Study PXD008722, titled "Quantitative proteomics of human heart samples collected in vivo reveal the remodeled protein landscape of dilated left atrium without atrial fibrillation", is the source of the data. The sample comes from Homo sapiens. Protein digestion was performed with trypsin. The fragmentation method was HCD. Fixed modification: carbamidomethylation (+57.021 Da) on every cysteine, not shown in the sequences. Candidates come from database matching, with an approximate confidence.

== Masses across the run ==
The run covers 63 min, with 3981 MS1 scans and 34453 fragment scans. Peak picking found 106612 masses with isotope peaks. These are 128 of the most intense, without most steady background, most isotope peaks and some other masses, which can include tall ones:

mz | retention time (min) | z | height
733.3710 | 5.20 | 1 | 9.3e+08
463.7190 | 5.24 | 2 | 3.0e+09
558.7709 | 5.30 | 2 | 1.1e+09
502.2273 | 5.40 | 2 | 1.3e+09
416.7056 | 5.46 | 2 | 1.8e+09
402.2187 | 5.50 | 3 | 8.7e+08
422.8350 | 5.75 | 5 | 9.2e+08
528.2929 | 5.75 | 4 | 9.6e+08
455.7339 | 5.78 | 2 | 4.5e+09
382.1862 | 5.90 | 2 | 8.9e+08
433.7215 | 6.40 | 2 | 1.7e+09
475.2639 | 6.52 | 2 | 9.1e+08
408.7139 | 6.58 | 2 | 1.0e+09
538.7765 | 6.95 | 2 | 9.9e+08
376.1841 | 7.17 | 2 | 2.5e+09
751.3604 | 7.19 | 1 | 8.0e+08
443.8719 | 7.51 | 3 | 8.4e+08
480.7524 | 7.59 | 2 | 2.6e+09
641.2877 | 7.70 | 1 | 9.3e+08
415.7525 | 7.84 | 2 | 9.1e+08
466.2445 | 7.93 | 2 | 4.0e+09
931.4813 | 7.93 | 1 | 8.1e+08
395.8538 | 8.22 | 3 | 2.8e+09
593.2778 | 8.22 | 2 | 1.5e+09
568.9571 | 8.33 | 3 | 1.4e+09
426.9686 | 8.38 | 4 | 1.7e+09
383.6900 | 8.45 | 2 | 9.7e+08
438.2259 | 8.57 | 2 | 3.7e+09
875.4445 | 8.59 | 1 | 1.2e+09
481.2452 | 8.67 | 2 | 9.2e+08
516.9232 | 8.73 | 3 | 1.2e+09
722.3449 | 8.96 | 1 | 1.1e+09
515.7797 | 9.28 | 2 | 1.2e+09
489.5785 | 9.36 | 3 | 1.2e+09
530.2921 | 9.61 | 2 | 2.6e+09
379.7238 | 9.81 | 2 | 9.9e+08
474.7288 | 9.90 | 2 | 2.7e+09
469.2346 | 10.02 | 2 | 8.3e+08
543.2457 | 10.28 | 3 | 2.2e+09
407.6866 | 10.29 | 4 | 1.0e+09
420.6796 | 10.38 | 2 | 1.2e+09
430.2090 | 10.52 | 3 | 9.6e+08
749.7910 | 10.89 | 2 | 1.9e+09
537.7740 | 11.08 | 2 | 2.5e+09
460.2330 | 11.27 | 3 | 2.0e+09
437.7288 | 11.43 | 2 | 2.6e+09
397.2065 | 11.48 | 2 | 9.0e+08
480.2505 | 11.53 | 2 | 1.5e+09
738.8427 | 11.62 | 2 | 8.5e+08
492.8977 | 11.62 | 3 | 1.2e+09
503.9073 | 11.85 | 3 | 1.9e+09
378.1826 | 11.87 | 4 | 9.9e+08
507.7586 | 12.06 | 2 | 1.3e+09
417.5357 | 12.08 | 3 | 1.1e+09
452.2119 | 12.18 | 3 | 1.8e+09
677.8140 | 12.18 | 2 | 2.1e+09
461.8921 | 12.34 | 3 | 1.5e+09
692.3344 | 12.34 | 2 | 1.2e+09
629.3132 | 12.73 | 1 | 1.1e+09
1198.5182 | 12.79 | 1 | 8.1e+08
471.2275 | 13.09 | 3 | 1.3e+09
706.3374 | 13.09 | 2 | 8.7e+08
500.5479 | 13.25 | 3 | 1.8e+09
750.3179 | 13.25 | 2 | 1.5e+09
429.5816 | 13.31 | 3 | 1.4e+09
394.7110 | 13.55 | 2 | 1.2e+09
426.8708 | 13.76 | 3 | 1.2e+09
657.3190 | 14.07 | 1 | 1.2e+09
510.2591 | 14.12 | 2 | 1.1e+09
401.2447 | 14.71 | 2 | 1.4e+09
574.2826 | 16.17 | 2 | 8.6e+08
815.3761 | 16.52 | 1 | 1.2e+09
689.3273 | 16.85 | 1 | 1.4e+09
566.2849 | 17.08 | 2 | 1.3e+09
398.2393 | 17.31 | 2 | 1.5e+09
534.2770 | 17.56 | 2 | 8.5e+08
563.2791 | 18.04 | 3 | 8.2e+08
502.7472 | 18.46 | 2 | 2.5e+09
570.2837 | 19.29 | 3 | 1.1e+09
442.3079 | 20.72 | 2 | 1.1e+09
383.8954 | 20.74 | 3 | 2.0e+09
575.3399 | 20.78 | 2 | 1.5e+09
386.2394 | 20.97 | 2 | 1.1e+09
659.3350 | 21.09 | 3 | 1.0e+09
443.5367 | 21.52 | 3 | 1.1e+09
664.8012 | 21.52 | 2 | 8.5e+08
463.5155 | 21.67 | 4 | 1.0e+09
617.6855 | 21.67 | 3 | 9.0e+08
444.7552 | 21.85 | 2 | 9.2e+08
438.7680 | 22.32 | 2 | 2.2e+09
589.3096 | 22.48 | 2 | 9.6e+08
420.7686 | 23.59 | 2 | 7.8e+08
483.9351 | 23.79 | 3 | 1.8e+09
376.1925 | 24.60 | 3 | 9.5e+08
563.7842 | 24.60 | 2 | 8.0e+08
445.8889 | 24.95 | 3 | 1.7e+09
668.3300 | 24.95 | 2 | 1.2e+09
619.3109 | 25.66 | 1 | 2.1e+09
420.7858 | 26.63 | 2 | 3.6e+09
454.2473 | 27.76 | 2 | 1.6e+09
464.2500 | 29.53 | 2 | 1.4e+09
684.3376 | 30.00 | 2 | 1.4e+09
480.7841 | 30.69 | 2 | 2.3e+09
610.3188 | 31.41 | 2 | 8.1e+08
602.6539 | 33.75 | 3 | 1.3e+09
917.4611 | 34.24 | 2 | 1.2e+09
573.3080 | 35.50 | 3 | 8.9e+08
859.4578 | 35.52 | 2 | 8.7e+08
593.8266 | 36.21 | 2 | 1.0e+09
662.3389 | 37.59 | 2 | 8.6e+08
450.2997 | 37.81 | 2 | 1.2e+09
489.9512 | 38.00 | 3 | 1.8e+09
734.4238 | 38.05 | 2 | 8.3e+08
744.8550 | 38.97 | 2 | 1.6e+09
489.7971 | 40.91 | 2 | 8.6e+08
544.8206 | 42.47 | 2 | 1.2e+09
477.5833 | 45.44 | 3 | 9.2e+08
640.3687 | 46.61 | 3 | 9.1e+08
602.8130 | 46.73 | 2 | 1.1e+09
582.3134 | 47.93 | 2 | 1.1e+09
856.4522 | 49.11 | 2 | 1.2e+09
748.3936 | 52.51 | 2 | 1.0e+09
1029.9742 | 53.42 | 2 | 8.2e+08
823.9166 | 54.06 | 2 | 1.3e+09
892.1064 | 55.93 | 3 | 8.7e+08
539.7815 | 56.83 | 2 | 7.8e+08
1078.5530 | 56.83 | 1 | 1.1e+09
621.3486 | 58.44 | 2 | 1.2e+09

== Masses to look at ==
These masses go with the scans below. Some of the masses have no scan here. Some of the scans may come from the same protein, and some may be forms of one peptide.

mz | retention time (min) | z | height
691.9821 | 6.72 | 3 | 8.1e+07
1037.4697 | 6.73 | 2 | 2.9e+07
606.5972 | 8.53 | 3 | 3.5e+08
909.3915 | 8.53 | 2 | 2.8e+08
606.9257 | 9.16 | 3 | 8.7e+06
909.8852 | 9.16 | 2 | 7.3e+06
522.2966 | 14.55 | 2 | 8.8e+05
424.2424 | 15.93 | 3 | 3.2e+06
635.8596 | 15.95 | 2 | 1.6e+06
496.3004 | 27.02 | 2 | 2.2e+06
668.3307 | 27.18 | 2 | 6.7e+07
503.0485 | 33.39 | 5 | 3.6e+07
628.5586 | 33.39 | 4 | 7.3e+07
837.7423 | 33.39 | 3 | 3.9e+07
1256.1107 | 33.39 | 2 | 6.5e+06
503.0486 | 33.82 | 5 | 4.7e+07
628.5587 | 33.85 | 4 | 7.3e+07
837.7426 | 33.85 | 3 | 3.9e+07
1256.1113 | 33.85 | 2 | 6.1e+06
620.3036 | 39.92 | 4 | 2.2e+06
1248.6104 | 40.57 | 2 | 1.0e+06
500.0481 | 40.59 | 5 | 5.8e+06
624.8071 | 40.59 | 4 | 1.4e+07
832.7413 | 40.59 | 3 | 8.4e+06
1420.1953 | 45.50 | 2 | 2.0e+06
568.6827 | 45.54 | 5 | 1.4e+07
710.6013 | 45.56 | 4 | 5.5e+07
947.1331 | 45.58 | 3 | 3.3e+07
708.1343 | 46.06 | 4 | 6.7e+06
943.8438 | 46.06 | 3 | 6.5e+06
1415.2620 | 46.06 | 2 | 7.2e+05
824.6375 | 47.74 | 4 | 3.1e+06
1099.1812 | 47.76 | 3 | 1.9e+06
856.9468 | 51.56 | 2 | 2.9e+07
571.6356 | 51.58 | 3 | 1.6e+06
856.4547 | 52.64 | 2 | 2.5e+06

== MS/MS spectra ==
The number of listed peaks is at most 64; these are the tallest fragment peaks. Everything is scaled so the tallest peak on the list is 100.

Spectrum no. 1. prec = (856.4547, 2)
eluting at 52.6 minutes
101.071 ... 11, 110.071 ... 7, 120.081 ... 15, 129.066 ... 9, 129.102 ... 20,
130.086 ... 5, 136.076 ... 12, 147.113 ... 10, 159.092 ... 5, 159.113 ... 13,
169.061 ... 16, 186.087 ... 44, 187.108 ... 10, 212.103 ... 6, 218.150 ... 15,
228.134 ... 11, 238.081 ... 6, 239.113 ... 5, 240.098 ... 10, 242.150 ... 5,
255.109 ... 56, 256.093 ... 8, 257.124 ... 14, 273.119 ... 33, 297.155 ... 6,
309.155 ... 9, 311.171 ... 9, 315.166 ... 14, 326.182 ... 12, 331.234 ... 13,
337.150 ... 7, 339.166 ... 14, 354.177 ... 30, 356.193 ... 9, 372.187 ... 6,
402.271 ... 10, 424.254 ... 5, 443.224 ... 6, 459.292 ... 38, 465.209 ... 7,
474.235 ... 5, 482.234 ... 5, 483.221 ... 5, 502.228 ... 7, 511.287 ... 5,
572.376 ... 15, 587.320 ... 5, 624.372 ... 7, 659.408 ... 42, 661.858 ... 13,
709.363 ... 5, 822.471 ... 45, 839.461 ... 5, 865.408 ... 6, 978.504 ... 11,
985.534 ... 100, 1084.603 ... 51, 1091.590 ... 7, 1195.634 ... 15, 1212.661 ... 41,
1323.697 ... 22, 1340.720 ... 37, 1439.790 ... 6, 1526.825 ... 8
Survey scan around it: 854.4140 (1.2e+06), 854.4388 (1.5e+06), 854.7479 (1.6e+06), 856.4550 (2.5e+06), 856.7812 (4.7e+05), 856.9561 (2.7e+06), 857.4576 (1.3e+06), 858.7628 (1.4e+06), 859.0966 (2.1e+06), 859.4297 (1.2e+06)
Possible identities: {"GQSVQQVYYSIGALAK": "very strong, 99%"}
Ion assignments: 147.11 (y1), 218.15 (y2), 331.23 (y3), 402.27 (y4), 459.29 (y5), 572.38 (y6), 659.41 (y7), 822.47 (y8), 985.53 (y9), 1084.60 (y10), 1212.66 (y11), 1340.72 (y12), 1439.79 (y13), 1526.83 (y14), 186.09 (b2), 273.12 (b3), 372.19 (b4), 129.10 (y1-H2O), 130.09 (y1-NH3), 1195.63 (y11-NH3), 1323.70 (y12-NH3), 661.86 (y12-H2O++), 169.06 (b2-NH3), 255.11 (b3-H2O), 256.09 (b3-NH3), 354.18 (b4-H2O), 482.23 (b5-H2O), 483.22 (b5-NH3), 709.36 (b7-H2O), 129.07 (int GA), 159.11 (int SV-CO), 187.11 (int SV), 228.13 (int VQ), 242.15 (int IGA), 257.12 (int QQ), 297.16 (int QSV-H2O), 315.17 (int QSV), 356.19 (int VQQ), 443.22 (int QSVQ), 101.07 (imm. Q), 136.08 (imm. Y)

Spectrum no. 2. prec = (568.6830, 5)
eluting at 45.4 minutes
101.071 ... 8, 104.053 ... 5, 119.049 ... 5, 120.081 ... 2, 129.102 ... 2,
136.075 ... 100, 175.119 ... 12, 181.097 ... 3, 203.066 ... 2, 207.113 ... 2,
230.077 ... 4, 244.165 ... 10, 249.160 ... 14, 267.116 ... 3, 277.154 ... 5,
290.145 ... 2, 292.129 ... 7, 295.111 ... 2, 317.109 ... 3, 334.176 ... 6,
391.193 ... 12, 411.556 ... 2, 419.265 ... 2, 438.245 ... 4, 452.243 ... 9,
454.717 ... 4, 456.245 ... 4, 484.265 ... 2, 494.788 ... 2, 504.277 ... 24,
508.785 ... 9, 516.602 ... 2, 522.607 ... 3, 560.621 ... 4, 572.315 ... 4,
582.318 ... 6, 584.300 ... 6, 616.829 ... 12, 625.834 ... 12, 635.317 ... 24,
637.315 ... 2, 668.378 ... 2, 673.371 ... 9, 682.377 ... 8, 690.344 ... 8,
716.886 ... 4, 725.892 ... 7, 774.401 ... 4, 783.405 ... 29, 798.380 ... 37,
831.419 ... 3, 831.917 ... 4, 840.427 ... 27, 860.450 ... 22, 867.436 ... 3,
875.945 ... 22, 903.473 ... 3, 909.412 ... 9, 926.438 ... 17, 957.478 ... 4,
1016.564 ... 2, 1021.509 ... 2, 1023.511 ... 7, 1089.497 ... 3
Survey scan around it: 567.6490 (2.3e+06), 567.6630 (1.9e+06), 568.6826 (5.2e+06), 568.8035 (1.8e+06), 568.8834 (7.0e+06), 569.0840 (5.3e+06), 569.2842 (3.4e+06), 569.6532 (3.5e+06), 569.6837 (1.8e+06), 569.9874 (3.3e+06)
Possible identities: {"KRSEAPPHIFSISDNAYQYMLTDR": "very strong, 99%"}
Ion assignments: 175.12 (y1), 290.15 (y2), 391.19 (y3), 504.28 (y4), 635.32 (y5), 798.38 (y6), 926.44 (y7), 1089.50 (y8), 572.32 (b5), 903.47 (b8), 452.24 (b8++), 1016.56 (b9), 508.79 (b9++), 582.32 (b10++), 625.83 (b11++), 682.38 (b12++), 725.89 (b13++), 484.27 (b13+++), 783.41 (b14++), 522.61 (b14+++), 840.43 (b15++), 560.62 (b15+++), 875.95 (b16++), 584.30 (b16+++), 957.48 (b17++), 1021.51 (b18++), 909.41 (y7-NH3), 454.72 (y7-H2O++), 616.83 (b11-H2O++), 673.37 (b12-H2O++), 716.89 (b13-H2O++), 774.40 (b14-H2O++), 831.42 (b15-H2O++), 831.92 (b15-NH3++), 867.44 (b16-NH3++), 203.07 (int SD), 230.08 (int DN), 267.12 (int YM-CO), 292.13 (int YQ), 295.11 (int YM), 317.11 (int SDN), 101.07 (imm. Q), 104.05 (imm. M), 120.08 (imm. F), 136.08 (imm. Y)

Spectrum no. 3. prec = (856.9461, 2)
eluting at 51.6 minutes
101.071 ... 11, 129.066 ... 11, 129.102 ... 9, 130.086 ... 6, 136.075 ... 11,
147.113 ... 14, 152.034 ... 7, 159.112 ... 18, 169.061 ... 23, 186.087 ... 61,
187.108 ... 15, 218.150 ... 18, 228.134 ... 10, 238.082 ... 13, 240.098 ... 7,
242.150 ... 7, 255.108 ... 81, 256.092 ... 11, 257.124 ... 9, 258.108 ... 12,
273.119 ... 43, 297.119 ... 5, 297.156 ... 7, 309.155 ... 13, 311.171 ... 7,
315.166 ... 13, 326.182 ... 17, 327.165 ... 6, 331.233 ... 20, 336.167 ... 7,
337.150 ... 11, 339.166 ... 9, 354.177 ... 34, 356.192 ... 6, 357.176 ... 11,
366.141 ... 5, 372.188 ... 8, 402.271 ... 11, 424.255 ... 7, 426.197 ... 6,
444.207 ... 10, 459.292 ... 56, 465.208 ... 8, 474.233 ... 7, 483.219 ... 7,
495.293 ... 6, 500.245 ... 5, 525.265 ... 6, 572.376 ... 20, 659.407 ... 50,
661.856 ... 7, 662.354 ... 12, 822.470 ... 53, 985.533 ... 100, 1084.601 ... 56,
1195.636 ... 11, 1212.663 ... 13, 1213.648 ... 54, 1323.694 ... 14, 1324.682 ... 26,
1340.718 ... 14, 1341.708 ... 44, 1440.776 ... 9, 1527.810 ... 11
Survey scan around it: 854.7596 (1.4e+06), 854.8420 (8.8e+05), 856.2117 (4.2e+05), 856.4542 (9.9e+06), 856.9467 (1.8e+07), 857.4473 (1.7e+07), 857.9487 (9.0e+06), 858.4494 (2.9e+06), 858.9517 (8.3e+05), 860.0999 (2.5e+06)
Relative to scan 1, the neutral mass is about 0.98 Da heavier. The peaks in common include scan 1's y3, y4, y5, y6, y7, y8, y9 and y10. Shifted by that mass: that scan's y11 to 1213.65, y12 to 1341.71, y13 to 1440.78, y14 to 1527.81.
Possible identities: {"GQSVQQ(+0.98)VYYSIGALAK": "strong, 95%"}
Ion assignments: 147.11 (y1), 218.15 (y2), 331.23 (y3), 402.27 (y4), 459.29 (y5), 572.38 (y6), 659.41 (y7), 822.47 (y8), 985.53 (y9), 1084.60 (y10), 1213.65 (y11), 1341.71 (y12), 1440.78 (y13), 1527.81 (y14), 186.09 (b2), 273.12 (b3), 372.19 (b4), 500.25 (b5), 129.10 (y1-H2O), 130.09 (y1-NH3), 1195.64 (y11-H2O), 1323.69 (y12-H2O), 1324.68 (y12-NH3), 662.35 (y12-H2O++), 169.06 (b2-NH3), 255.11 (b3-H2O), 256.09 (b3-NH3), 354.18 (b4-H2O), 483.22 (b5-NH3), 129.07 (int GA), 159.11 (int SV-CO), 187.11 (int SV), 228.13 (int VQ), 242.15 (int IGA), 258.11 (int QQ(+0.98)), 297.16 (int QSV-H2O), 315.17 (int QSV), 357.18 (int VQQ(+0.98)), 444.21 (int SVQQ(+0.98)), 101.07 (imm. Q), 136.08 (imm. Y)

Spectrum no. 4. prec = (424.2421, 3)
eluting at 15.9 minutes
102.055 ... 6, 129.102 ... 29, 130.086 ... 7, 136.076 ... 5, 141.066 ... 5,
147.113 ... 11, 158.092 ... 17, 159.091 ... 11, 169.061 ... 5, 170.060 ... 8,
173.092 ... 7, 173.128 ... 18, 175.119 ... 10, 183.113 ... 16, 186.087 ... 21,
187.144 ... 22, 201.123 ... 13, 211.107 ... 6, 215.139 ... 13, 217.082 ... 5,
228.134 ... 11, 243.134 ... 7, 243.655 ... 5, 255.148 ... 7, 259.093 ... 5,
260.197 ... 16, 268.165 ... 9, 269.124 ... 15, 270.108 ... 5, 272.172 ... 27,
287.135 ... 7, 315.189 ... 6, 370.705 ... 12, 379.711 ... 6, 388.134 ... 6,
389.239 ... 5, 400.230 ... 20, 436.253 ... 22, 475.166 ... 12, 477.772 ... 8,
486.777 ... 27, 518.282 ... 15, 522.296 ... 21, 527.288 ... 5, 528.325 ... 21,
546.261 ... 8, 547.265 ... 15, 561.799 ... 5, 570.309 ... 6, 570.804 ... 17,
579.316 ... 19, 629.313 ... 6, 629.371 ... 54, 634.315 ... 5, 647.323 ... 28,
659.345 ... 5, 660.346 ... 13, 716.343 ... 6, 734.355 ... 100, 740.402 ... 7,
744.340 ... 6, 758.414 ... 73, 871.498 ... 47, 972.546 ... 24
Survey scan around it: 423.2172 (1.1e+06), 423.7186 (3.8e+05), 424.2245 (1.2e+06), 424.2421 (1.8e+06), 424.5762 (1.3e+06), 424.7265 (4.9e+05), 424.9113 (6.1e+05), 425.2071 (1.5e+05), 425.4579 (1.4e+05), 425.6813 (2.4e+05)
Possible identities: {"INATLETKQPR": "very strong, 99%"}
Ion assignments: 175.12 (y1), 272.17 (y2), 400.23 (y3), 528.33 (y4), 629.37 (y5), 315.19 (y5++), 758.41 (y6), 379.71 (y6++), 972.55 (y8), 486.78 (y8++), 522.30 (y9++), 579.32 (y10++), 228.13 (b2), 158.09 (y1-NH3), 255.15 (y2-NH3), 740.40 (y6-H2O), 370.71 (y6-H2O++), 477.77 (y8-H2O++), 570.31 (y10-H2O++), 570.80 (y10-NH3++), 211.11 (b2-NH3), 173.09 (int AT), 186.09 (int NA), 187.14 (int TL-CO), 215.14 (int TL), 243.13 (int LE), 269.12 (int NAT-H2O), 287.14 (int NAT), 102.06 (imm. E)

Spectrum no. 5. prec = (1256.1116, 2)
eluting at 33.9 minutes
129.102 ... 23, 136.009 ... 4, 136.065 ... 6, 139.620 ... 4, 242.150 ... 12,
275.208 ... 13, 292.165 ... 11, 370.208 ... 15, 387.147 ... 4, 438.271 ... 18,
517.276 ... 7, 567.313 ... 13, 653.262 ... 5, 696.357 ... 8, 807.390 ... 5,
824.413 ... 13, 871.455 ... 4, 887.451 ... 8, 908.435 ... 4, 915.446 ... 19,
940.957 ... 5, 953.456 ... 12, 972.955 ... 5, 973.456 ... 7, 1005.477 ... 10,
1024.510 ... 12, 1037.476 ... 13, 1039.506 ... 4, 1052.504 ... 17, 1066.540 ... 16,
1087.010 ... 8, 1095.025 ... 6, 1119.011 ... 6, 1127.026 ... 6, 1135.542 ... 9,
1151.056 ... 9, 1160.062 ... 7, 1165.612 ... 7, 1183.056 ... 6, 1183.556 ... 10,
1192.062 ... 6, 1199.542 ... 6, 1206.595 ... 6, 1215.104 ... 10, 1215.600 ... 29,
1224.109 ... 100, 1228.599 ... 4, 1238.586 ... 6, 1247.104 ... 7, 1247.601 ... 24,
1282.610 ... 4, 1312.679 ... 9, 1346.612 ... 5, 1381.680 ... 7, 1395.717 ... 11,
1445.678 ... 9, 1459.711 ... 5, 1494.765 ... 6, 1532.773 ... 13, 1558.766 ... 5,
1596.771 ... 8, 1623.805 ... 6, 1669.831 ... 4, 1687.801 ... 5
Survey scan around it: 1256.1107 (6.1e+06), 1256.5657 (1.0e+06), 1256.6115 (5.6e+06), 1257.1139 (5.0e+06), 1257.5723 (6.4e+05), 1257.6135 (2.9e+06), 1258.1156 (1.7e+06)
Possible identities: {"LQQFFNHHM(+15.99)FVLEQEEYKK": "very strong, 99%"}
Ion assignments: 275.21 (y2), 438.27 (y3), 567.31 (y4), 696.36 (y5), 824.41 (y6), 953.46 (y7), 1066.54 (y8), 1165.61 (y9), 1312.68 (y10), 1459.71 (y11), 1596.77 (y12), 1135.54 (y17++), 242.15 (b2), 370.21 (b3), 517.28 (b4), 915.45 (b7), 1052.50 (b8), 1199.54 (b9), 1346.61 (b10), 1445.68 (b11), 1558.77 (b12), 1687.80 (b13), 908.44 (b14++), 972.96 (b15++), 1037.48 (b16++), 1119.01 (b17++), 1183.06 (b18++), 129.10 (y1-H2O), 807.39 (y6-NH3), 1395.72 (y11-CH4SO), 1532.77 (y12-CH4SO), 1669.83 (y13-CH4SO), 1127.03 (y17-NH3++), 1282.61 (b10-CH4SO), 1381.68 (b11-CH4SO), 1494.77 (b12-CH4SO), 1623.81 (b13-CH4SO), 887.45 (a7), 1024.51 (a8), 1224.11 (precursor-CH4SO++), 1247.10 (precursor-H2O++), 1247.60 (precursor-NH3++), 292.17 (int YK), 973.46 (b15++ M+1), 1183.56 (b18++ M+1)

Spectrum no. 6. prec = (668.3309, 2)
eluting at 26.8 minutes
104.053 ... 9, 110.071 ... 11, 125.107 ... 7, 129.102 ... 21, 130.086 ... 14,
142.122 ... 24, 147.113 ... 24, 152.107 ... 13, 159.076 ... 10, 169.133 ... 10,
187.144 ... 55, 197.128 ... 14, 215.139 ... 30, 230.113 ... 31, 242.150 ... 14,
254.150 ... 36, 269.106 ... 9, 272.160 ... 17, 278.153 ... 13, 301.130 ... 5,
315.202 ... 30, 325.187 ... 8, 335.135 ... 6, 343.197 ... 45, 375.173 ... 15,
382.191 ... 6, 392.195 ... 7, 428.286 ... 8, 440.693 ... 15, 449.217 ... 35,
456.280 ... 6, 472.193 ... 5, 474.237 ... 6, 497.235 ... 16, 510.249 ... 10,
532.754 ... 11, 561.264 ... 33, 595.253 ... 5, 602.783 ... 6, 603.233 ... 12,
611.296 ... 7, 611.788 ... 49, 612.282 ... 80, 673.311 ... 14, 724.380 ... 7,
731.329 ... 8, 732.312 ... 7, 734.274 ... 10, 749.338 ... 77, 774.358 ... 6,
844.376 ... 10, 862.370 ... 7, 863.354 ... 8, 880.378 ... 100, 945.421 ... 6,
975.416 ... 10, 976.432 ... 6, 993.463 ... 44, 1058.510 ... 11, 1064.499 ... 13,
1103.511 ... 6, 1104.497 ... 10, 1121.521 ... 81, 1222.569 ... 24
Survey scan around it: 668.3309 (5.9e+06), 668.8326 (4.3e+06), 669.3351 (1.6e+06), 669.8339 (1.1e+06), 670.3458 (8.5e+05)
Possible identities: {"LTGAIMHYGNMK": "very strong, 99%"}
Ion assignments: 147.11 (y1), 278.15 (y2), 392.20 (y3), 449.22 (y4), 612.28 (y5), 749.34 (y6), 375.17 (y6++), 880.38 (y7), 440.69 (y7++), 993.46 (y8), 497.24 (y8++), 1064.50 (y9), 532.75 (y9++), 1121.52 (y10), 561.26 (y10++), 1222.57 (y11), 611.79 (y11++), 215.14 (b2), 272.16 (b3), 343.20 (b4), 456.28 (b5), 724.38 (b7), 1058.51 (b10), 129.10 (y1-H2O), 130.09 (y1-NH3), 595.25 (y5-NH3), 732.31 (y6-NH3), 863.35 (y7-NH3), 976.43 (y8-NH3), 1104.50 (y10-NH3), 602.78 (y11-H2O++), 197.13 (b2-H2O), 254.15 (b3-H2O), 325.19 (b4-H2O), 187.14 (a2), 315.20 (a4), 428.29 (a5), 159.08 (int TG), 230.11 (int TGA), 242.15 (int GAI), 269.11 (int MH), 301.13 (int HY), 335.14 (int YGN), 382.19 (int IMH), 472.19 (int HYGN), 104.05 (imm. M), 110.07 (imm. H)

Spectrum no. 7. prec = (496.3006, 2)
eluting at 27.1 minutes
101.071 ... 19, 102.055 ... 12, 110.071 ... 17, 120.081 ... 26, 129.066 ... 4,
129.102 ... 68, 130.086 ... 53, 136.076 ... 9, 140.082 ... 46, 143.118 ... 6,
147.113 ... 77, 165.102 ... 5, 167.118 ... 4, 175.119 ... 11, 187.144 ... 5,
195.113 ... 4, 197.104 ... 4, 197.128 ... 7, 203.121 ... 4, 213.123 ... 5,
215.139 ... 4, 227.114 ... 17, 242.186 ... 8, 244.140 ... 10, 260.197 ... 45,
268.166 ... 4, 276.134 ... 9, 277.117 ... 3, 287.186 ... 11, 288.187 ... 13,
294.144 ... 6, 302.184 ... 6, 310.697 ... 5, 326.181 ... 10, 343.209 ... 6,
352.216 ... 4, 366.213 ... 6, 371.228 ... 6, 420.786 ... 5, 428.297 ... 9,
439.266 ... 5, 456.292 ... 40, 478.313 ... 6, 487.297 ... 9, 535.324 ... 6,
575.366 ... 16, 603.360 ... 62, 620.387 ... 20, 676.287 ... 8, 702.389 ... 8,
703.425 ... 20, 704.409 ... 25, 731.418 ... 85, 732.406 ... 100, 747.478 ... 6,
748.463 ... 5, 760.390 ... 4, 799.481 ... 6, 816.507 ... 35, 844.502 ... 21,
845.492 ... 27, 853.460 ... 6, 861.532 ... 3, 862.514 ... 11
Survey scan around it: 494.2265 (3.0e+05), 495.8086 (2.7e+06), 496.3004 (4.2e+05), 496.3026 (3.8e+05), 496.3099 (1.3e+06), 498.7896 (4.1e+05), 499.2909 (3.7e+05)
Possible identities: {"SRVIFQ(+0.98)LK": "weak, 60%", "SRVIFQLK with an M+1 precursor": "very weak, 35%"}
Ion assignments (best match): 147.11 (y1), 260.20 (y2), 748.46 (y6), 244.14 (b2), 343.21 (b3), 456.29 (b4), 603.36 (b5), 302.18 (b5++), 732.41 (b6), 845.49 (b7), 129.10 (y1-H2O), 130.09 (y1-NH3), 242.19 (y2-H2O), 371.23 (y3-H2O), 227.11 (b2-NH3), 326.18 (b3-NH3), 439.27 (b4-NH3), 428.30 (a4), 575.37 (a5), 704.41 (a6), 487.30 (precursor-H2O++), 277.12 (int FQ(+0.98)), 120.08 (imm. F)

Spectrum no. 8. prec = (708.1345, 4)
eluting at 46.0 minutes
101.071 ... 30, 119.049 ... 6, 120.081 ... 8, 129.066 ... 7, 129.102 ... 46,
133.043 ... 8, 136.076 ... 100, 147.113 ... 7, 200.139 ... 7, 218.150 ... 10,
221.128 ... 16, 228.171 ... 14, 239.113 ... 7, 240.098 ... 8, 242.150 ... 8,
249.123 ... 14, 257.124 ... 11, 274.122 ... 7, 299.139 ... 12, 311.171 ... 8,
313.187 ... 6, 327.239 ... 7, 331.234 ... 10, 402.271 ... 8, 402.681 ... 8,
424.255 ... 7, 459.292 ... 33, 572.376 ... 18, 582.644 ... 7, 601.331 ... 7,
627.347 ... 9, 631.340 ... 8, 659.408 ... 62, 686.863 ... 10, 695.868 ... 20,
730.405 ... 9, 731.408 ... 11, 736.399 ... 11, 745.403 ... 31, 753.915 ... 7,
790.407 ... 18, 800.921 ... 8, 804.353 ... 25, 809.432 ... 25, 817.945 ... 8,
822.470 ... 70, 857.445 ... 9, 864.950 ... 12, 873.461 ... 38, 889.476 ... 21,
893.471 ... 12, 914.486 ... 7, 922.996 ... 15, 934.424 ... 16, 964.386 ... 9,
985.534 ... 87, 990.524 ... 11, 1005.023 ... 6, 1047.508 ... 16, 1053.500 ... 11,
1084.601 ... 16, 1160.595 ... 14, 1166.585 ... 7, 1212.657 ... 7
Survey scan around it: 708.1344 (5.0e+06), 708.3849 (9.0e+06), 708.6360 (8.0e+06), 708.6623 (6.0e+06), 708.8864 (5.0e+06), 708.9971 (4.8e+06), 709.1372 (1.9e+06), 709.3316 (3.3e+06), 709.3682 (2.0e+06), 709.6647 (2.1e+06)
Relative to scan 1, this peptide measures about 1117.61 Da heavier. The peaks in common include scan 1's y4, y5, y6, y7, y8, y9, y10 and y11.
Possible identities: {"VKVGNEYVTKGQSVQQVYYSIGALAK": "very strong, 99%"}
Ion assignments: 147.11 (y1), 218.15 (y2), 331.23 (y3), 402.27 (y4), 459.29 (y5), 572.38 (y6), 659.41 (y7), 822.47 (y8), 985.53 (y9), 1084.60 (y10), 1212.66 (y11), 228.17 (b2), 327.24 (b3), 627.35 (b6), 790.41 (b7), 889.48 (b8), 990.52 (b9), 695.87 (b13++), 745.40 (b14++), 809.43 (b15++), 873.46 (b16++), 582.64 (b16+++), 923.00 (b17++), 129.10 (y1-H2O), 200.14 (y2-H2O), 686.86 (b13-H2O++), 736.40 (b14-H2O++), 800.92 (b15-NH3++), 864.95 (b16-NH3++), 914.49 (b17-NH3++), 129.07 (int GA), 242.15 (int IGA), 257.12 (int QQ), 313.19 (int GALA), 101.07 (imm. Q), 136.08 (imm. Y)
Probably mixed in: GFLTERDDILCPDCGKDI (3+, m/z 708.66): 804.35 (y7), 934.42 (b8), 964.39 (y8), 1047.51 (b9), 1160.60 (b10)

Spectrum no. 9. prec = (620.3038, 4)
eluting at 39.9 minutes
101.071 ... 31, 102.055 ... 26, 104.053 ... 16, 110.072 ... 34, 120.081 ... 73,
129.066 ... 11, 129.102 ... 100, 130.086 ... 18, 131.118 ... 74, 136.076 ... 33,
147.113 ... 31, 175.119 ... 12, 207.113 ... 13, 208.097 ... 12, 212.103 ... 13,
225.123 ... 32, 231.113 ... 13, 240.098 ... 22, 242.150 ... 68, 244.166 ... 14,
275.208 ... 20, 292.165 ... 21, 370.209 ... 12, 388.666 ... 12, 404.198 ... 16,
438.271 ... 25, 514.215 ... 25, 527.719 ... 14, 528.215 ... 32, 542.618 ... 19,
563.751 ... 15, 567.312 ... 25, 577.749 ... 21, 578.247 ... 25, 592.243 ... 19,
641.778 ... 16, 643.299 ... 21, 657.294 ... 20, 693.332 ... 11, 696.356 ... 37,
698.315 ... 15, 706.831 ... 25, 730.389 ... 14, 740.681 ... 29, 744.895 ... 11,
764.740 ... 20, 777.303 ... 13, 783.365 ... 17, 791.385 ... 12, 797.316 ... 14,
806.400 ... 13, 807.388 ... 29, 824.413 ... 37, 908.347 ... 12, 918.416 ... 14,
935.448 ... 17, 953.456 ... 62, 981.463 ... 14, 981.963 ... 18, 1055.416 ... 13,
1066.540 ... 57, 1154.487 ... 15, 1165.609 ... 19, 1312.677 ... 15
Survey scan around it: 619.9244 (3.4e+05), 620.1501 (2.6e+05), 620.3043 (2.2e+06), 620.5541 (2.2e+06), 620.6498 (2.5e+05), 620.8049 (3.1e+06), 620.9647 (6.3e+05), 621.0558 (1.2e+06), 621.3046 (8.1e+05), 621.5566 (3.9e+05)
Against scan 5, this peptide measures about 33.02 Da lighter. Shared peaks include scan 5's y3, y4, y5, y6, y7, y8, y9 and y10.
Possible identities: {"LQQFFN(-17.03)HHMFVLEQEEYKK": "moderate, 70%"}
Ion assignments: 147.11 (y1), 275.21 (y2), 438.27 (y3), 567.31 (y4), 696.36 (y5), 824.41 (y6), 953.46 (y7), 1066.54 (y8), 1165.61 (y9), 1312.68 (y10), 981.46 (y15++), 242.15 (b2), 370.21 (b3), 657.29 (b10++), 706.83 (b11++), 129.10 (y1-H2O), 130.09 (y1-NH3), 806.40 (y6-H2O), 807.39 (y6-NH3), 404.20 (y6-NH3++), 935.45 (y7-H2O), 225.12 (b2-NH3), 698.32 (b11-NH3++), 292.17 (int YK), 101.07 (imm. Q), 102.06 (imm. E), 104.05 (imm. M), 110.07 (imm. H), 120.08 (imm. F), 136.08 (imm. Y), 981.96 (y15++ M+1)

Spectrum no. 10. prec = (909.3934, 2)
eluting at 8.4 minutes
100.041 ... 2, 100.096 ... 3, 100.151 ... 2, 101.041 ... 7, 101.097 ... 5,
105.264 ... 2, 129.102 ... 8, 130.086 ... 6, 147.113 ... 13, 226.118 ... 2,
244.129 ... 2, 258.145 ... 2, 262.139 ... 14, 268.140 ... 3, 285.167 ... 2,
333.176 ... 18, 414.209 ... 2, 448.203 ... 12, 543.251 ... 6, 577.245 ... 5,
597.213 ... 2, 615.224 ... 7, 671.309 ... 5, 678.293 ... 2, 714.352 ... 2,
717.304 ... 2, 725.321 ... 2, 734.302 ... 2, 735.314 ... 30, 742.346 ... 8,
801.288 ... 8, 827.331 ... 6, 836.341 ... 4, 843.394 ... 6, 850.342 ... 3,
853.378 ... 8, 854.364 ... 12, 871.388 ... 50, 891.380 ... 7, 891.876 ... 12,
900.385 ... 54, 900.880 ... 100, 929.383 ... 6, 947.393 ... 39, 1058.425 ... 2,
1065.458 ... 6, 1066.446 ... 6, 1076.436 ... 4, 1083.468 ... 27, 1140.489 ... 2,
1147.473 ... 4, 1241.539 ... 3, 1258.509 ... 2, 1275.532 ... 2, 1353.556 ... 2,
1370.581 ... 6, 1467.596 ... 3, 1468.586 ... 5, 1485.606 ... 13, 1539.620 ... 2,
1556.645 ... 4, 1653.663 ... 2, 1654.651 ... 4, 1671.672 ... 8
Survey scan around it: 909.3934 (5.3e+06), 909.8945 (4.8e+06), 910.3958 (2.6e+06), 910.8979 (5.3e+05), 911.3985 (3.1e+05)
Possible identities: {"QREEQAEPDGTEDADK": "very strong, 99%"}
Ion assignments: 147.11 (y1), 262.14 (y2), 333.18 (y3), 448.20 (y4), 577.25 (y5), 678.29 (y6), 735.31 (y7), 850.34 (y8), 947.39 (y9), 1076.44 (y10), 1147.47 (y11), 1275.53 (y12), 285.17 (b2), 414.21 (b3), 543.25 (b4), 671.31 (b5), 742.35 (b6), 871.39 (b7), 1083.47 (b9), 1140.49 (b10), 1241.54 (b11), 1370.58 (b12), 1485.61 (b13), 1556.65 (b14), 1671.67 (b15), 836.34 (b15++), 129.10 (y1-H2O), 130.09 (y1-NH3), 244.13 (y2-H2O), 717.30 (y7-H2O), 929.38 (y9-H2O), 1058.43 (y10-H2O), 1258.51 (y12-NH3), 268.14 (b2-NH3), 725.32 (b6-NH3), 853.38 (b7-H2O), 854.36 (b7-NH3), 1065.46 (b9-H2O), 1066.45 (b9-NH3), 1353.56 (b12-NH3), 1467.60 (b13-H2O), 1468.59 (b13-NH3), 734.30 (b13-H2O++), 1539.62 (b14-NH3), 1653.66 (b15-H2O), 1654.65 (b15-NH3), 827.33 (b15-H2O++), 714.35 (a6), 843.39 (a7), 900.39 (precursor-H2O++), 900.88 (precursor-NH3++), 615.22 (int PDGTED)

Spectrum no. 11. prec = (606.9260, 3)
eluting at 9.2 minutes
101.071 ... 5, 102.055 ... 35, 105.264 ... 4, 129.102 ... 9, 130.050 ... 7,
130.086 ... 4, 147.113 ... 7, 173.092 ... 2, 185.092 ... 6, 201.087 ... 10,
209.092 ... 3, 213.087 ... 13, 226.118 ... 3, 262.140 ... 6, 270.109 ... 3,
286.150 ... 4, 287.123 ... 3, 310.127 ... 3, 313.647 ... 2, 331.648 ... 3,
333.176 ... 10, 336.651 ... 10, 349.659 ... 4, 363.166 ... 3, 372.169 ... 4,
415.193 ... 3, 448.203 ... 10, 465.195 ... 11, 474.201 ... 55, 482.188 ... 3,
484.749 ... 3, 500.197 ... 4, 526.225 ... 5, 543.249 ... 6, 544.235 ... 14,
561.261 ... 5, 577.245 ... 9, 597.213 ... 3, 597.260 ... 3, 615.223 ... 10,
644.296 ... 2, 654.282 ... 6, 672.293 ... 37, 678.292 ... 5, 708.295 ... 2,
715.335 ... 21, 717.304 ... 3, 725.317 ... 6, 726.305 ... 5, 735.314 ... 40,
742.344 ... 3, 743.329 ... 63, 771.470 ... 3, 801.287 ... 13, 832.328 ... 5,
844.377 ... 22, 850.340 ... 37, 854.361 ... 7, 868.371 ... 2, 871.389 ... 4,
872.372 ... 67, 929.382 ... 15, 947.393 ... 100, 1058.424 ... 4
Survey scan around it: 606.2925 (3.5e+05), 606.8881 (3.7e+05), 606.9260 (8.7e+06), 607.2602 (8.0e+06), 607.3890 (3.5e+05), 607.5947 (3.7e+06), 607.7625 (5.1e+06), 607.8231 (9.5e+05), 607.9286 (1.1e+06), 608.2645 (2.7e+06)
Against scan 10, the neutral mass is about 0.98 Da heavier. Recurring here: that scan's y2, y3, y4, y5, y6, y7, y8 and y9. Shifted by that mass: that scan's b2 to 286.15, b3 to 415.19, b4 to 544.24, b5 to 672.29, b6 to 743.33.
Possible identities: {"Q(+0.98)REEQAEPDGTEDADK": "very strong, 99%"}
Ion assignments: 147.11 (y1), 262.14 (y2), 333.18 (y3), 448.20 (y4), 577.25 (y5), 678.29 (y6), 735.31 (y7), 850.34 (y8), 947.39 (y9), 474.20 (y9++), 286.15 (b2), 415.19 (b3), 544.24 (b4), 672.29 (b5), 336.65 (b5++), 743.33 (b6), 372.17 (b6++), 872.37 (b7), 129.10 (y1-H2O), 130.09 (y1-NH3), 717.30 (y7-H2O), 832.33 (y8-H2O), 929.38 (y9-H2O), 465.20 (y9-H2O++), 1058.42 (y10-H2O), 526.23 (b4-H2O), 654.28 (b5-H2O), 725.32 (b6-H2O), 726.31 (b6-NH3), 363.17 (b6-H2O++), 854.36 (b7-H2O), 102.06 (a1), 644.30 (a5), 715.34 (a6), 844.38 (a7), 173.09 (int AE-CO), 185.09 (int PD-CO), 201.09 (int AE), 213.09 (int PD), 270.11 (int PDG), 500.20 (int PDGTE), 543.25 (int REEQ), 615.22 (int PDGTED), 101.07 (imm. Q)

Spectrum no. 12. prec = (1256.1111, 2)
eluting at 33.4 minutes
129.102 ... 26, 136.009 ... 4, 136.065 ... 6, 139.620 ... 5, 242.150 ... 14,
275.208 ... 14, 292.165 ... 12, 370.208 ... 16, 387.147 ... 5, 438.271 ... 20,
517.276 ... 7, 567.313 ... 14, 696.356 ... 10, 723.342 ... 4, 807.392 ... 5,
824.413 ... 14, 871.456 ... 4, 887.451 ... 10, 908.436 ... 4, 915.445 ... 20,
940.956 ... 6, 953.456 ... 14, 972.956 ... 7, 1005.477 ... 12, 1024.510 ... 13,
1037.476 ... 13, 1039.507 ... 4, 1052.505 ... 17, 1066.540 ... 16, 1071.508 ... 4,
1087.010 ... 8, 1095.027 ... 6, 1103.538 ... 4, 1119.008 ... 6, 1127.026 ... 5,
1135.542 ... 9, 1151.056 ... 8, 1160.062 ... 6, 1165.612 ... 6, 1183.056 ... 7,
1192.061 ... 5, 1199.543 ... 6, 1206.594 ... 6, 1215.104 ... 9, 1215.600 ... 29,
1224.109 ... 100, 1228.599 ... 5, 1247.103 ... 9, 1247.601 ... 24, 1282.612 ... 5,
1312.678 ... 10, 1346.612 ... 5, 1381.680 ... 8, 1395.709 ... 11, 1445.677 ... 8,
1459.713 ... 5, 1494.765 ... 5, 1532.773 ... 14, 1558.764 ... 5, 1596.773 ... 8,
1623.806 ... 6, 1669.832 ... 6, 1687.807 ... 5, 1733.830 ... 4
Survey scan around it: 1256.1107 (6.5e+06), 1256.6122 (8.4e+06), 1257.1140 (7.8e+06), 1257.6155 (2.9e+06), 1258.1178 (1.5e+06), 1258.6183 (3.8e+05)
Same precursor as scan 5. Shared peaks include that scan's y6, y7, y8, y9, y10, y11, y12 and y17++.
Possible identities: {"LQQFFNHHM(+15.99)FVLEQEEYKK": "very strong, 99%"}
Ion assignments: 275.21 (y2), 438.27 (y3), 567.31 (y4), 696.36 (y5), 824.41 (y6), 953.46 (y7), 1066.54 (y8), 1165.61 (y9), 1312.68 (y10), 1459.71 (y11), 1596.77 (y12), 1733.83 (y13), 1071.51 (y16++), 1135.54 (y17++), 242.15 (b2), 370.21 (b3), 517.28 (b4), 915.45 (b7), 1052.51 (b8), 1199.54 (b9), 1346.61 (b10), 1445.68 (b11), 723.34 (b11++), 1558.76 (b12), 1687.81 (b13), 908.44 (b14++), 972.96 (b15++), 1037.48 (b16++), 1119.01 (b17++), 1183.06 (b18++), 129.10 (y1-H2O), 807.39 (y6-NH3), 1395.71 (y11-CH4SO), 1532.77 (y12-CH4SO), 1669.83 (y13-CH4SO), 1039.51 (y16-CH4SO++), 1103.54 (y17-CH4SO++), 1127.03 (y17-NH3++), 1282.61 (b10-CH4SO), 1381.68 (b11-CH4SO), 1494.77 (b12-CH4SO), 1623.81 (b13-CH4SO), 887.45 (a7), 1024.51 (a8), 1224.11 (precursor-CH4SO++), 1247.10 (precursor-H2O++), 1247.60 (precursor-NH3++), 292.17 (int YK), 387.15 (int EQE)

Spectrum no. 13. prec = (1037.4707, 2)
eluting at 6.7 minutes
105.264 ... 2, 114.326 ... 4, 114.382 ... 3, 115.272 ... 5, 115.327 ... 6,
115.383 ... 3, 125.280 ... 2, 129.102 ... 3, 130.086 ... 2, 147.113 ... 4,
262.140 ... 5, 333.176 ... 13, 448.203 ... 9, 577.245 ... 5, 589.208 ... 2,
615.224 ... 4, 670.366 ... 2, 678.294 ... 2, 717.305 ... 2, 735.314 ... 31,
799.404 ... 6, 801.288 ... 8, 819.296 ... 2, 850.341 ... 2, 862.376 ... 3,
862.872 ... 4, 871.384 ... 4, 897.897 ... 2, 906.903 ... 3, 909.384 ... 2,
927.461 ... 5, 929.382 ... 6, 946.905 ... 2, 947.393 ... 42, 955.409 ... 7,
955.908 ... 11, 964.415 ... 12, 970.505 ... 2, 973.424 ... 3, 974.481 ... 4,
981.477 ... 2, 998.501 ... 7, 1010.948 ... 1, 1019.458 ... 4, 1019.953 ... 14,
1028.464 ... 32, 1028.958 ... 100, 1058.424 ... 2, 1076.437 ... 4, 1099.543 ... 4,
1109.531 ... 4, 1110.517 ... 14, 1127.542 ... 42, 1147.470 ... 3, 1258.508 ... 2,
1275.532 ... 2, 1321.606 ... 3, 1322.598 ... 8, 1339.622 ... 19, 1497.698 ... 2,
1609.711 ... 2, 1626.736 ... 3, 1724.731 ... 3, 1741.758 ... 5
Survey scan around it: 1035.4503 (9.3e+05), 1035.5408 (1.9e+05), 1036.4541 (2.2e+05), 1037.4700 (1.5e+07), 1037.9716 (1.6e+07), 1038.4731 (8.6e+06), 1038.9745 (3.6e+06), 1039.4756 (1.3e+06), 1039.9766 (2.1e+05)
Compared with scan 10, this peptide measures about 256.15 Da heavier. Recurring here: that scan's y5, y6, y7, y8, y9, y10, y11 and y12. Shifted by that mass: scan 10's b3 to 670.37 (b5 here), b4 to 799.40 (b6 here), b5 to 927.46 (b7 here), b6 to 998.50 (b8 here), b7 to 1127.54 (b9 here).
Possible identities: {"QKQREEQAEPDGTEDADK": "very strong, 99%"}
Ion assignments: 147.11 (y1), 262.14 (y2), 333.18 (y3), 448.20 (y4), 577.25 (y5), 678.29 (y6), 735.31 (y7), 850.34 (y8), 947.39 (y9), 1076.44 (y10), 1147.47 (y11), 1275.53 (y12), 909.38 (y16++), 670.37 (b5), 799.40 (b6), 927.46 (b7), 998.50 (b8), 1127.54 (b9), 1339.62 (b11), 1497.70 (b13), 1626.74 (b14), 1741.76 (b15), 871.38 (b15++), 906.90 (b16++), 964.42 (b17++), 129.10 (y1-H2O), 130.09 (y1-NH3), 717.31 (y7-H2O), 929.38 (y9-H2O), 1058.42 (y10-H2O), 1258.51 (y12-NH3), 981.48 (b8-NH3), 1109.53 (b9-H2O), 1110.52 (b9-NH3), 1321.61 (b11-H2O), 1322.60 (b11-NH3), 1609.71 (b14-NH3), 1724.73 (b15-NH3), 862.38 (b15-H2O++), 862.87 (b15-NH3++), 897.90 (b16-H2O++), 955.41 (b17-H2O++), 955.91 (b17-NH3++), 970.51 (a8), 1099.54 (a9), 1028.46 (precursor-H2O++), 1028.96 (precursor-NH3++), 615.22 (int PDGTED)

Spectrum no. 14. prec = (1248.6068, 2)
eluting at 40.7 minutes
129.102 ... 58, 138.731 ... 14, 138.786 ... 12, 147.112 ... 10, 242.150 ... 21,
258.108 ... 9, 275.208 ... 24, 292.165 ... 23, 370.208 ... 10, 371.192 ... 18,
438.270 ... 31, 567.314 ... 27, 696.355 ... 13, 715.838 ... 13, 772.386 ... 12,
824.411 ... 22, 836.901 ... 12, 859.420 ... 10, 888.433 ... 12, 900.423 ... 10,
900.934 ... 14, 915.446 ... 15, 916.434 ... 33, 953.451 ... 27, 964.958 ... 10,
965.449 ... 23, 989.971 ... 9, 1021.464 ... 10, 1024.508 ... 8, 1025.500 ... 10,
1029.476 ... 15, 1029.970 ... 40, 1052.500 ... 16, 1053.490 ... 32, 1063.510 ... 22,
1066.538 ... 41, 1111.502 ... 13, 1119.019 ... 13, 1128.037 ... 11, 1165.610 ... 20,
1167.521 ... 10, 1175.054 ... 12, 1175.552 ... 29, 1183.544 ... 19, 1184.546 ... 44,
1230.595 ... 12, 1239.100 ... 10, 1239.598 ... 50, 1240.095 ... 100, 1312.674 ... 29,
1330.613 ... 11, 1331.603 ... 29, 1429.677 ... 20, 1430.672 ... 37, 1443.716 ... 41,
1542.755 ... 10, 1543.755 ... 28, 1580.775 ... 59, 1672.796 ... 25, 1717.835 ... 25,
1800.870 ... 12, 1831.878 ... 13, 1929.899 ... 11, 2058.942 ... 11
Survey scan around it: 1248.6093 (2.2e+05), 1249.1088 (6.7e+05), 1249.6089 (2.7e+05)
Against scan 12, the neutral mass is about 15.01 Da lighter. The peaks in common include that scan's y3, y4, y5, y6, y7, y8, y9 and y10. Shifted by that mass, divided by the ion's charge: scan 12's b10 to 1331.60, b11 to 1430.67, b11++ to 715.84, b12 to 1543.76, b13 to 1672.80.
Possible identities: {"LQQ(+0.98)FFNHHMFVLEQEEYKK": "very strong, 98%"}
Ion assignments: 147.11 (y1), 275.21 (y2), 438.27 (y3), 567.31 (y4), 696.36 (y5), 824.41 (y6), 953.45 (y7), 1066.54 (y8), 1165.61 (y9), 1312.67 (y10), 1443.72 (y11), 1580.78 (y12), 1717.84 (y13), 859.42 (y13++), 1831.88 (y14), 989.97 (y15++), 1063.51 (y16++), 1128.04 (y17++), 242.15 (b2), 371.19 (b3), 916.43 (b7), 1053.49 (b8), 1331.60 (b10), 1430.67 (b11), 715.84 (b11++), 1543.76 (b12), 772.39 (b12++), 1672.80 (b13), 836.90 (b13++), 1800.87 (b14), 900.93 (b14++), 1929.90 (b15), 965.45 (b15++), 2058.94 (b16), 1029.97 (b16++), 1111.50 (b17++), 1175.55 (b18++), 129.10 (y1-H2O), 1119.02 (y17-H2O++), 1183.54 (y18-NH3++), 1021.46 (b16-NH3++), 888.43 (a7), 1025.50 (a8), 1239.60 (precursor-H2O++), 1240.10 (precursor-NH3++), 258.11 (int QQ(+0.98)), 292.17 (int YK)

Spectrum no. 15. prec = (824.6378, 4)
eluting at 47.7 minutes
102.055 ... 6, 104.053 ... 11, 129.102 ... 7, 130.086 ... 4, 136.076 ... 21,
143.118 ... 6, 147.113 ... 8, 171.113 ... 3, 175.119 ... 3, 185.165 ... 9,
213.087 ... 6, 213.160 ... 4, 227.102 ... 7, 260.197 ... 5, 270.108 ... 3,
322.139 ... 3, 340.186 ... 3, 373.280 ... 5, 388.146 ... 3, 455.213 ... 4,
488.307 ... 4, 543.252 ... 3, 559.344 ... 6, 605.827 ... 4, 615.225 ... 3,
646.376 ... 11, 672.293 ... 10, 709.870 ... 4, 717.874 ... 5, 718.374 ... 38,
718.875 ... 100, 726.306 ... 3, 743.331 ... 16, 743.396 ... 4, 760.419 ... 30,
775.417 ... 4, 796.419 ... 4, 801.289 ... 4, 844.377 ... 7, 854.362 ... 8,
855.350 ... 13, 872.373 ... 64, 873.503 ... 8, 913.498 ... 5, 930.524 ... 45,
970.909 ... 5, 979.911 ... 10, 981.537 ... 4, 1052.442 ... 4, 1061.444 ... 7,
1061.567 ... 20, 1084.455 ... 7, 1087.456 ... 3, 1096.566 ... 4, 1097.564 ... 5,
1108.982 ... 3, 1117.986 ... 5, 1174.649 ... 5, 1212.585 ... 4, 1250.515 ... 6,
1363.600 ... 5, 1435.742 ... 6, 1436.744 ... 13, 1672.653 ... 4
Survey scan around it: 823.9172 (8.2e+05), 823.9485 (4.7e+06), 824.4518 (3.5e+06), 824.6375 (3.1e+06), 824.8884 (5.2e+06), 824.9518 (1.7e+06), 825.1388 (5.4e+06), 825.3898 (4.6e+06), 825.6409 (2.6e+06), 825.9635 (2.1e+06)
Against scan 11, this peptide measures about 1476.77 Da heavier. Shared peaks include scan 11's b5, b6, b7 and y1. Moved by the same mass, divided by the ion's charge: scan 11's y9++ to 1212.59 (y23++ here).
Possible identities: {"QREEQ(+0.98)AEPDGTEDADKSAYLMGLNSADLLK": "strong, 90%", "Q(+0.98)REEQAEPDGTEDADKSAYLMGLNSADLLK": "very weak, 10%"}
Ion assignments (best match): 147.11 (y1), 260.20 (y2), 373.28 (y3), 488.31 (y4), 559.34 (y5), 646.38 (y6), 760.42 (y7), 873.50 (y8), 930.52 (y9), 1061.57 (y10), 1174.65 (y11), 1212.59 (y23++), 543.25 (b4), 672.29 (b5), 743.33 (b6), 872.37 (b7), 1084.46 (b9), 1672.65 (b15), 979.91 (b18++), 1061.44 (b19++), 1117.99 (b20++), 129.10 (y1-H2O), 130.09 (y1-NH3), 743.40 (y7-NH3), 913.50 (y9-NH3), 726.31 (b6-NH3), 854.36 (b7-H2O), 855.35 (b7-NH3), 970.91 (b18-H2O++), 1052.44 (b19-H2O++), 1108.98 (b20-H2O++), 844.38 (a7), 143.12 (int GL-CO), 171.11 (int GL), 213.09 (int PD), 227.10 (int EP), 270.11 (int PDG), 322.14 (int SAY), 388.15 (int NSAD), 615.23 (int PDGTED), 102.06 (imm. E), 104.05 (imm. M), 136.08 (imm. Y)

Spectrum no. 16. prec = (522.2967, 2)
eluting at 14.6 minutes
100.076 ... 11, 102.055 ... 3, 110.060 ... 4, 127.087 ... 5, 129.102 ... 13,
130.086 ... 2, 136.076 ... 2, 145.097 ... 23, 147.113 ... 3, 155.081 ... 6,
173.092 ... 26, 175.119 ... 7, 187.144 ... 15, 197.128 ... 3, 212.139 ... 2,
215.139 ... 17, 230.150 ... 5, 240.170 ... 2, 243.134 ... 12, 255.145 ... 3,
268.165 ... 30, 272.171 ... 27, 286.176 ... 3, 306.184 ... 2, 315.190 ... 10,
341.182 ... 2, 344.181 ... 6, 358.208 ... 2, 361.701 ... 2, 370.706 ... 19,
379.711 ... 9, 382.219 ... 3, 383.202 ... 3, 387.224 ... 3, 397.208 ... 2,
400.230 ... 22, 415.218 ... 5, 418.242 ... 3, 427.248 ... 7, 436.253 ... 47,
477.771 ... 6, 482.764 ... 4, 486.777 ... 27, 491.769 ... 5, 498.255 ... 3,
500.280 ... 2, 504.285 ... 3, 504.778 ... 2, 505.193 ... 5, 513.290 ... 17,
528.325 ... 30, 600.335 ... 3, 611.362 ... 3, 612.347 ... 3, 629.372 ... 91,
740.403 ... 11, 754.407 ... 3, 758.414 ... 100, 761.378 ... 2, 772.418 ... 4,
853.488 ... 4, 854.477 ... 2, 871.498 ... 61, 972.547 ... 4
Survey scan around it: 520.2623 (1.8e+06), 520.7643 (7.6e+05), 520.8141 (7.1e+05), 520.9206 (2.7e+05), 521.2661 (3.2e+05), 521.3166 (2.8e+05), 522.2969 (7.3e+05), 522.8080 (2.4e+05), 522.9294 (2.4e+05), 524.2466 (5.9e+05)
Against scan 4, the neutral mass is about 227.13 Da lighter. The peaks in common include that scan's y3, y4, y5, y5++, y6, y6++, y8 and y8++.
Possible identities: {"ATLETKQPR": "very strong, 99%"}
Ion assignments: 175.12 (y1), 272.17 (y2), 400.23 (y3), 528.33 (y4), 629.37 (y5), 315.19 (y5++), 758.41 (y6), 379.71 (y6++), 871.50 (y7), 436.25 (y7++), 972.55 (y8), 486.78 (y8++), 173.09 (b2), 286.18 (b3), 415.22 (b4), 772.42 (b7), 255.15 (y2-NH3), 382.22 (y3-H2O), 383.20 (y3-NH3), 611.36 (y5-H2O), 612.35 (y5-NH3), 306.18 (y5-H2O++), 740.40 (y6-H2O), 370.71 (y6-H2O++), 853.49 (y7-H2O), 854.48 (y7-NH3), 427.25 (y7-H2O++), 477.77 (y8-H2O++), 155.08 (b2-H2O), 268.17 (b3-H2O), 397.21 (b4-H2O), 498.26 (b5-H2O), 754.41 (b7-H2O), 145.10 (a2), 387.22 (a4), 513.29 (precursor-H2O++), 187.14 (int TL-CO), 197.13 (int TL-H2O), 212.14 (int TK-H2O), 215.14 (int TL), 230.15 (int TK), 243.13 (int LE), 344.18 (int TLE), 358.21 (int TKQ), 102.06 (imm. E)

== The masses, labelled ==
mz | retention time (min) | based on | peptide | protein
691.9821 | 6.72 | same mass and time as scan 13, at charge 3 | QKQREEQAEPDGTEDADK | MYH6
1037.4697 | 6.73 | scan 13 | QKQREEQAEPDGTEDADK | MYH6
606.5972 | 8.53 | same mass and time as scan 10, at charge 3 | QREEQAEPDGTEDADK | MYH6
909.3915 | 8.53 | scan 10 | QREEQAEPDGTEDADK | MYH6
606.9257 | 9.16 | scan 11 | Q(+0.98)REEQAEPDGTEDADK | MYH6
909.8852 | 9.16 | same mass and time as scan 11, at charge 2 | Q(+0.98)REEQAEPDGTEDADK | MYH6
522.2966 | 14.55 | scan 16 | ATLETKQPR | MYH6 (or a close relative)
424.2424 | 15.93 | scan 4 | INATLETKQPR | MYH6 (or a close relative)
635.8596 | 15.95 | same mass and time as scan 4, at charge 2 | INATLETKQPR | MYH6 (or a close relative)
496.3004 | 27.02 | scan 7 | SRVIFQ(+0.98)LK (uncertain) | MYH6 (or a close relative)
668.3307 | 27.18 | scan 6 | LTGAIMHYGNMK | MYH6
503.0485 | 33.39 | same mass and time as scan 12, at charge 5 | LQQFFNHHM(+15.99)FVLEQEEYKK | MYH6 (or a close relative)
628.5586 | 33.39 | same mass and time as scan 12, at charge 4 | LQQFFNHHM(+15.99)FVLEQEEYKK | MYH6 (or a close relative)
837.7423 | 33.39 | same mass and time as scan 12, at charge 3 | LQQFFNHHM(+15.99)FVLEQEEYKK | MYH6 (or a close relative)
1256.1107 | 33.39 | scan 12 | LQQFFNHHM(+15.99)FVLEQEEYKK | MYH6 (or a close relative)
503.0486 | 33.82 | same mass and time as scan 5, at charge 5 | LQQFFNHHM(+15.99)FVLEQEEYKK | MYH6 (or a close relative)
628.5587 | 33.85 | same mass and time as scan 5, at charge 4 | LQQFFNHHM(+15.99)FVLEQEEYKK | MYH6 (or a close relative)
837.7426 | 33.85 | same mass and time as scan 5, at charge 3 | LQQFFNHHM(+15.99)FVLEQEEYKK | MYH6 (or a close relative)
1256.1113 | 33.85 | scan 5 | LQQFFNHHM(+15.99)FVLEQEEYKK | MYH6 (or a close relative)
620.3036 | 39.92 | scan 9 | LQQFFN(-17.03)HHMFVLEQEEYKK (uncertain) | MYH6 (or a close relative), if the peptide is right
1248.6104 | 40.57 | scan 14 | LQQ(+0.98)FFNHHMFVLEQEEYKK | MYH6 (or a close relative)
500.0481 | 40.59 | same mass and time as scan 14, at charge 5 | LQQ(+0.98)FFNHHMFVLEQEEYKK | MYH6 (or a close relative)
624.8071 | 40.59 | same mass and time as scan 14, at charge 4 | LQQ(+0.98)FFNHHMFVLEQEEYKK | MYH6 (or a close relative)
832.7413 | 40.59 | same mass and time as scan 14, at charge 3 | LQQ(+0.98)FFNHHMFVLEQEEYKK | MYH6 (or a close relative)
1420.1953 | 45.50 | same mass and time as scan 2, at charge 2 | KRSEAPPHIFSISDNAYQYMLTDR | MYH6 (or a close relative)
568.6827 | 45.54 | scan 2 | KRSEAPPHIFSISDNAYQYMLTDR | MYH6 (or a close relative)
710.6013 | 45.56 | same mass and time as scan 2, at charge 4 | KRSEAPPHIFSISDNAYQYMLTDR | MYH6 (or a close relative)
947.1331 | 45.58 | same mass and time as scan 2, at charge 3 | KRSEAPPHIFSISDNAYQYMLTDR | MYH6 (or a close relative)
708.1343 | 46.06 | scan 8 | VKVGNEYVTKGQSVQQVYYSIGALAK | MYH6
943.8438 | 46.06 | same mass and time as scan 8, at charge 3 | VKVGNEYVTKGQSVQQVYYSIGALAK | MYH6
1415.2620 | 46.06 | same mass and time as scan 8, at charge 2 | VKVGNEYVTKGQSVQQVYYSIGALAK | MYH6
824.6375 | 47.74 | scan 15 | QREEQ(+0.98)AEPDGTEDADKSAYLMGLNSADLLK (site uncertain) | MYH6
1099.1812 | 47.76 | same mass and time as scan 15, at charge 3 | QREEQ(+0.98)AEPDGTEDADKSAYLMGLNSADLLK (site uncertain) | MYH6
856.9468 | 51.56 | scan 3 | GQSVQQ(+0.98)VYYSIGALAK | MYH6
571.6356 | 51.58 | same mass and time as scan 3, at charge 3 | GQSVQQ(+0.98)VYYSIGALAK | MYH6
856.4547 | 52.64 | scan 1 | GQSVQQVYYSIGALAK | MYH6

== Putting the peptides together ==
- Scans 1, 2, 3, 4, 5, 6, 7, 8, 10, 11, 12, 13, 14, 15 and 16: 11 peptides of Myosin-6 (MYH6, P13533). These scans cover residues 146-169, 272-279, 353-364, 367-398, 405-430, 444-454 and 486-504 of its 1939 residues. 5 of the peptides could also come from a close relative. Scan 9 may belong here too.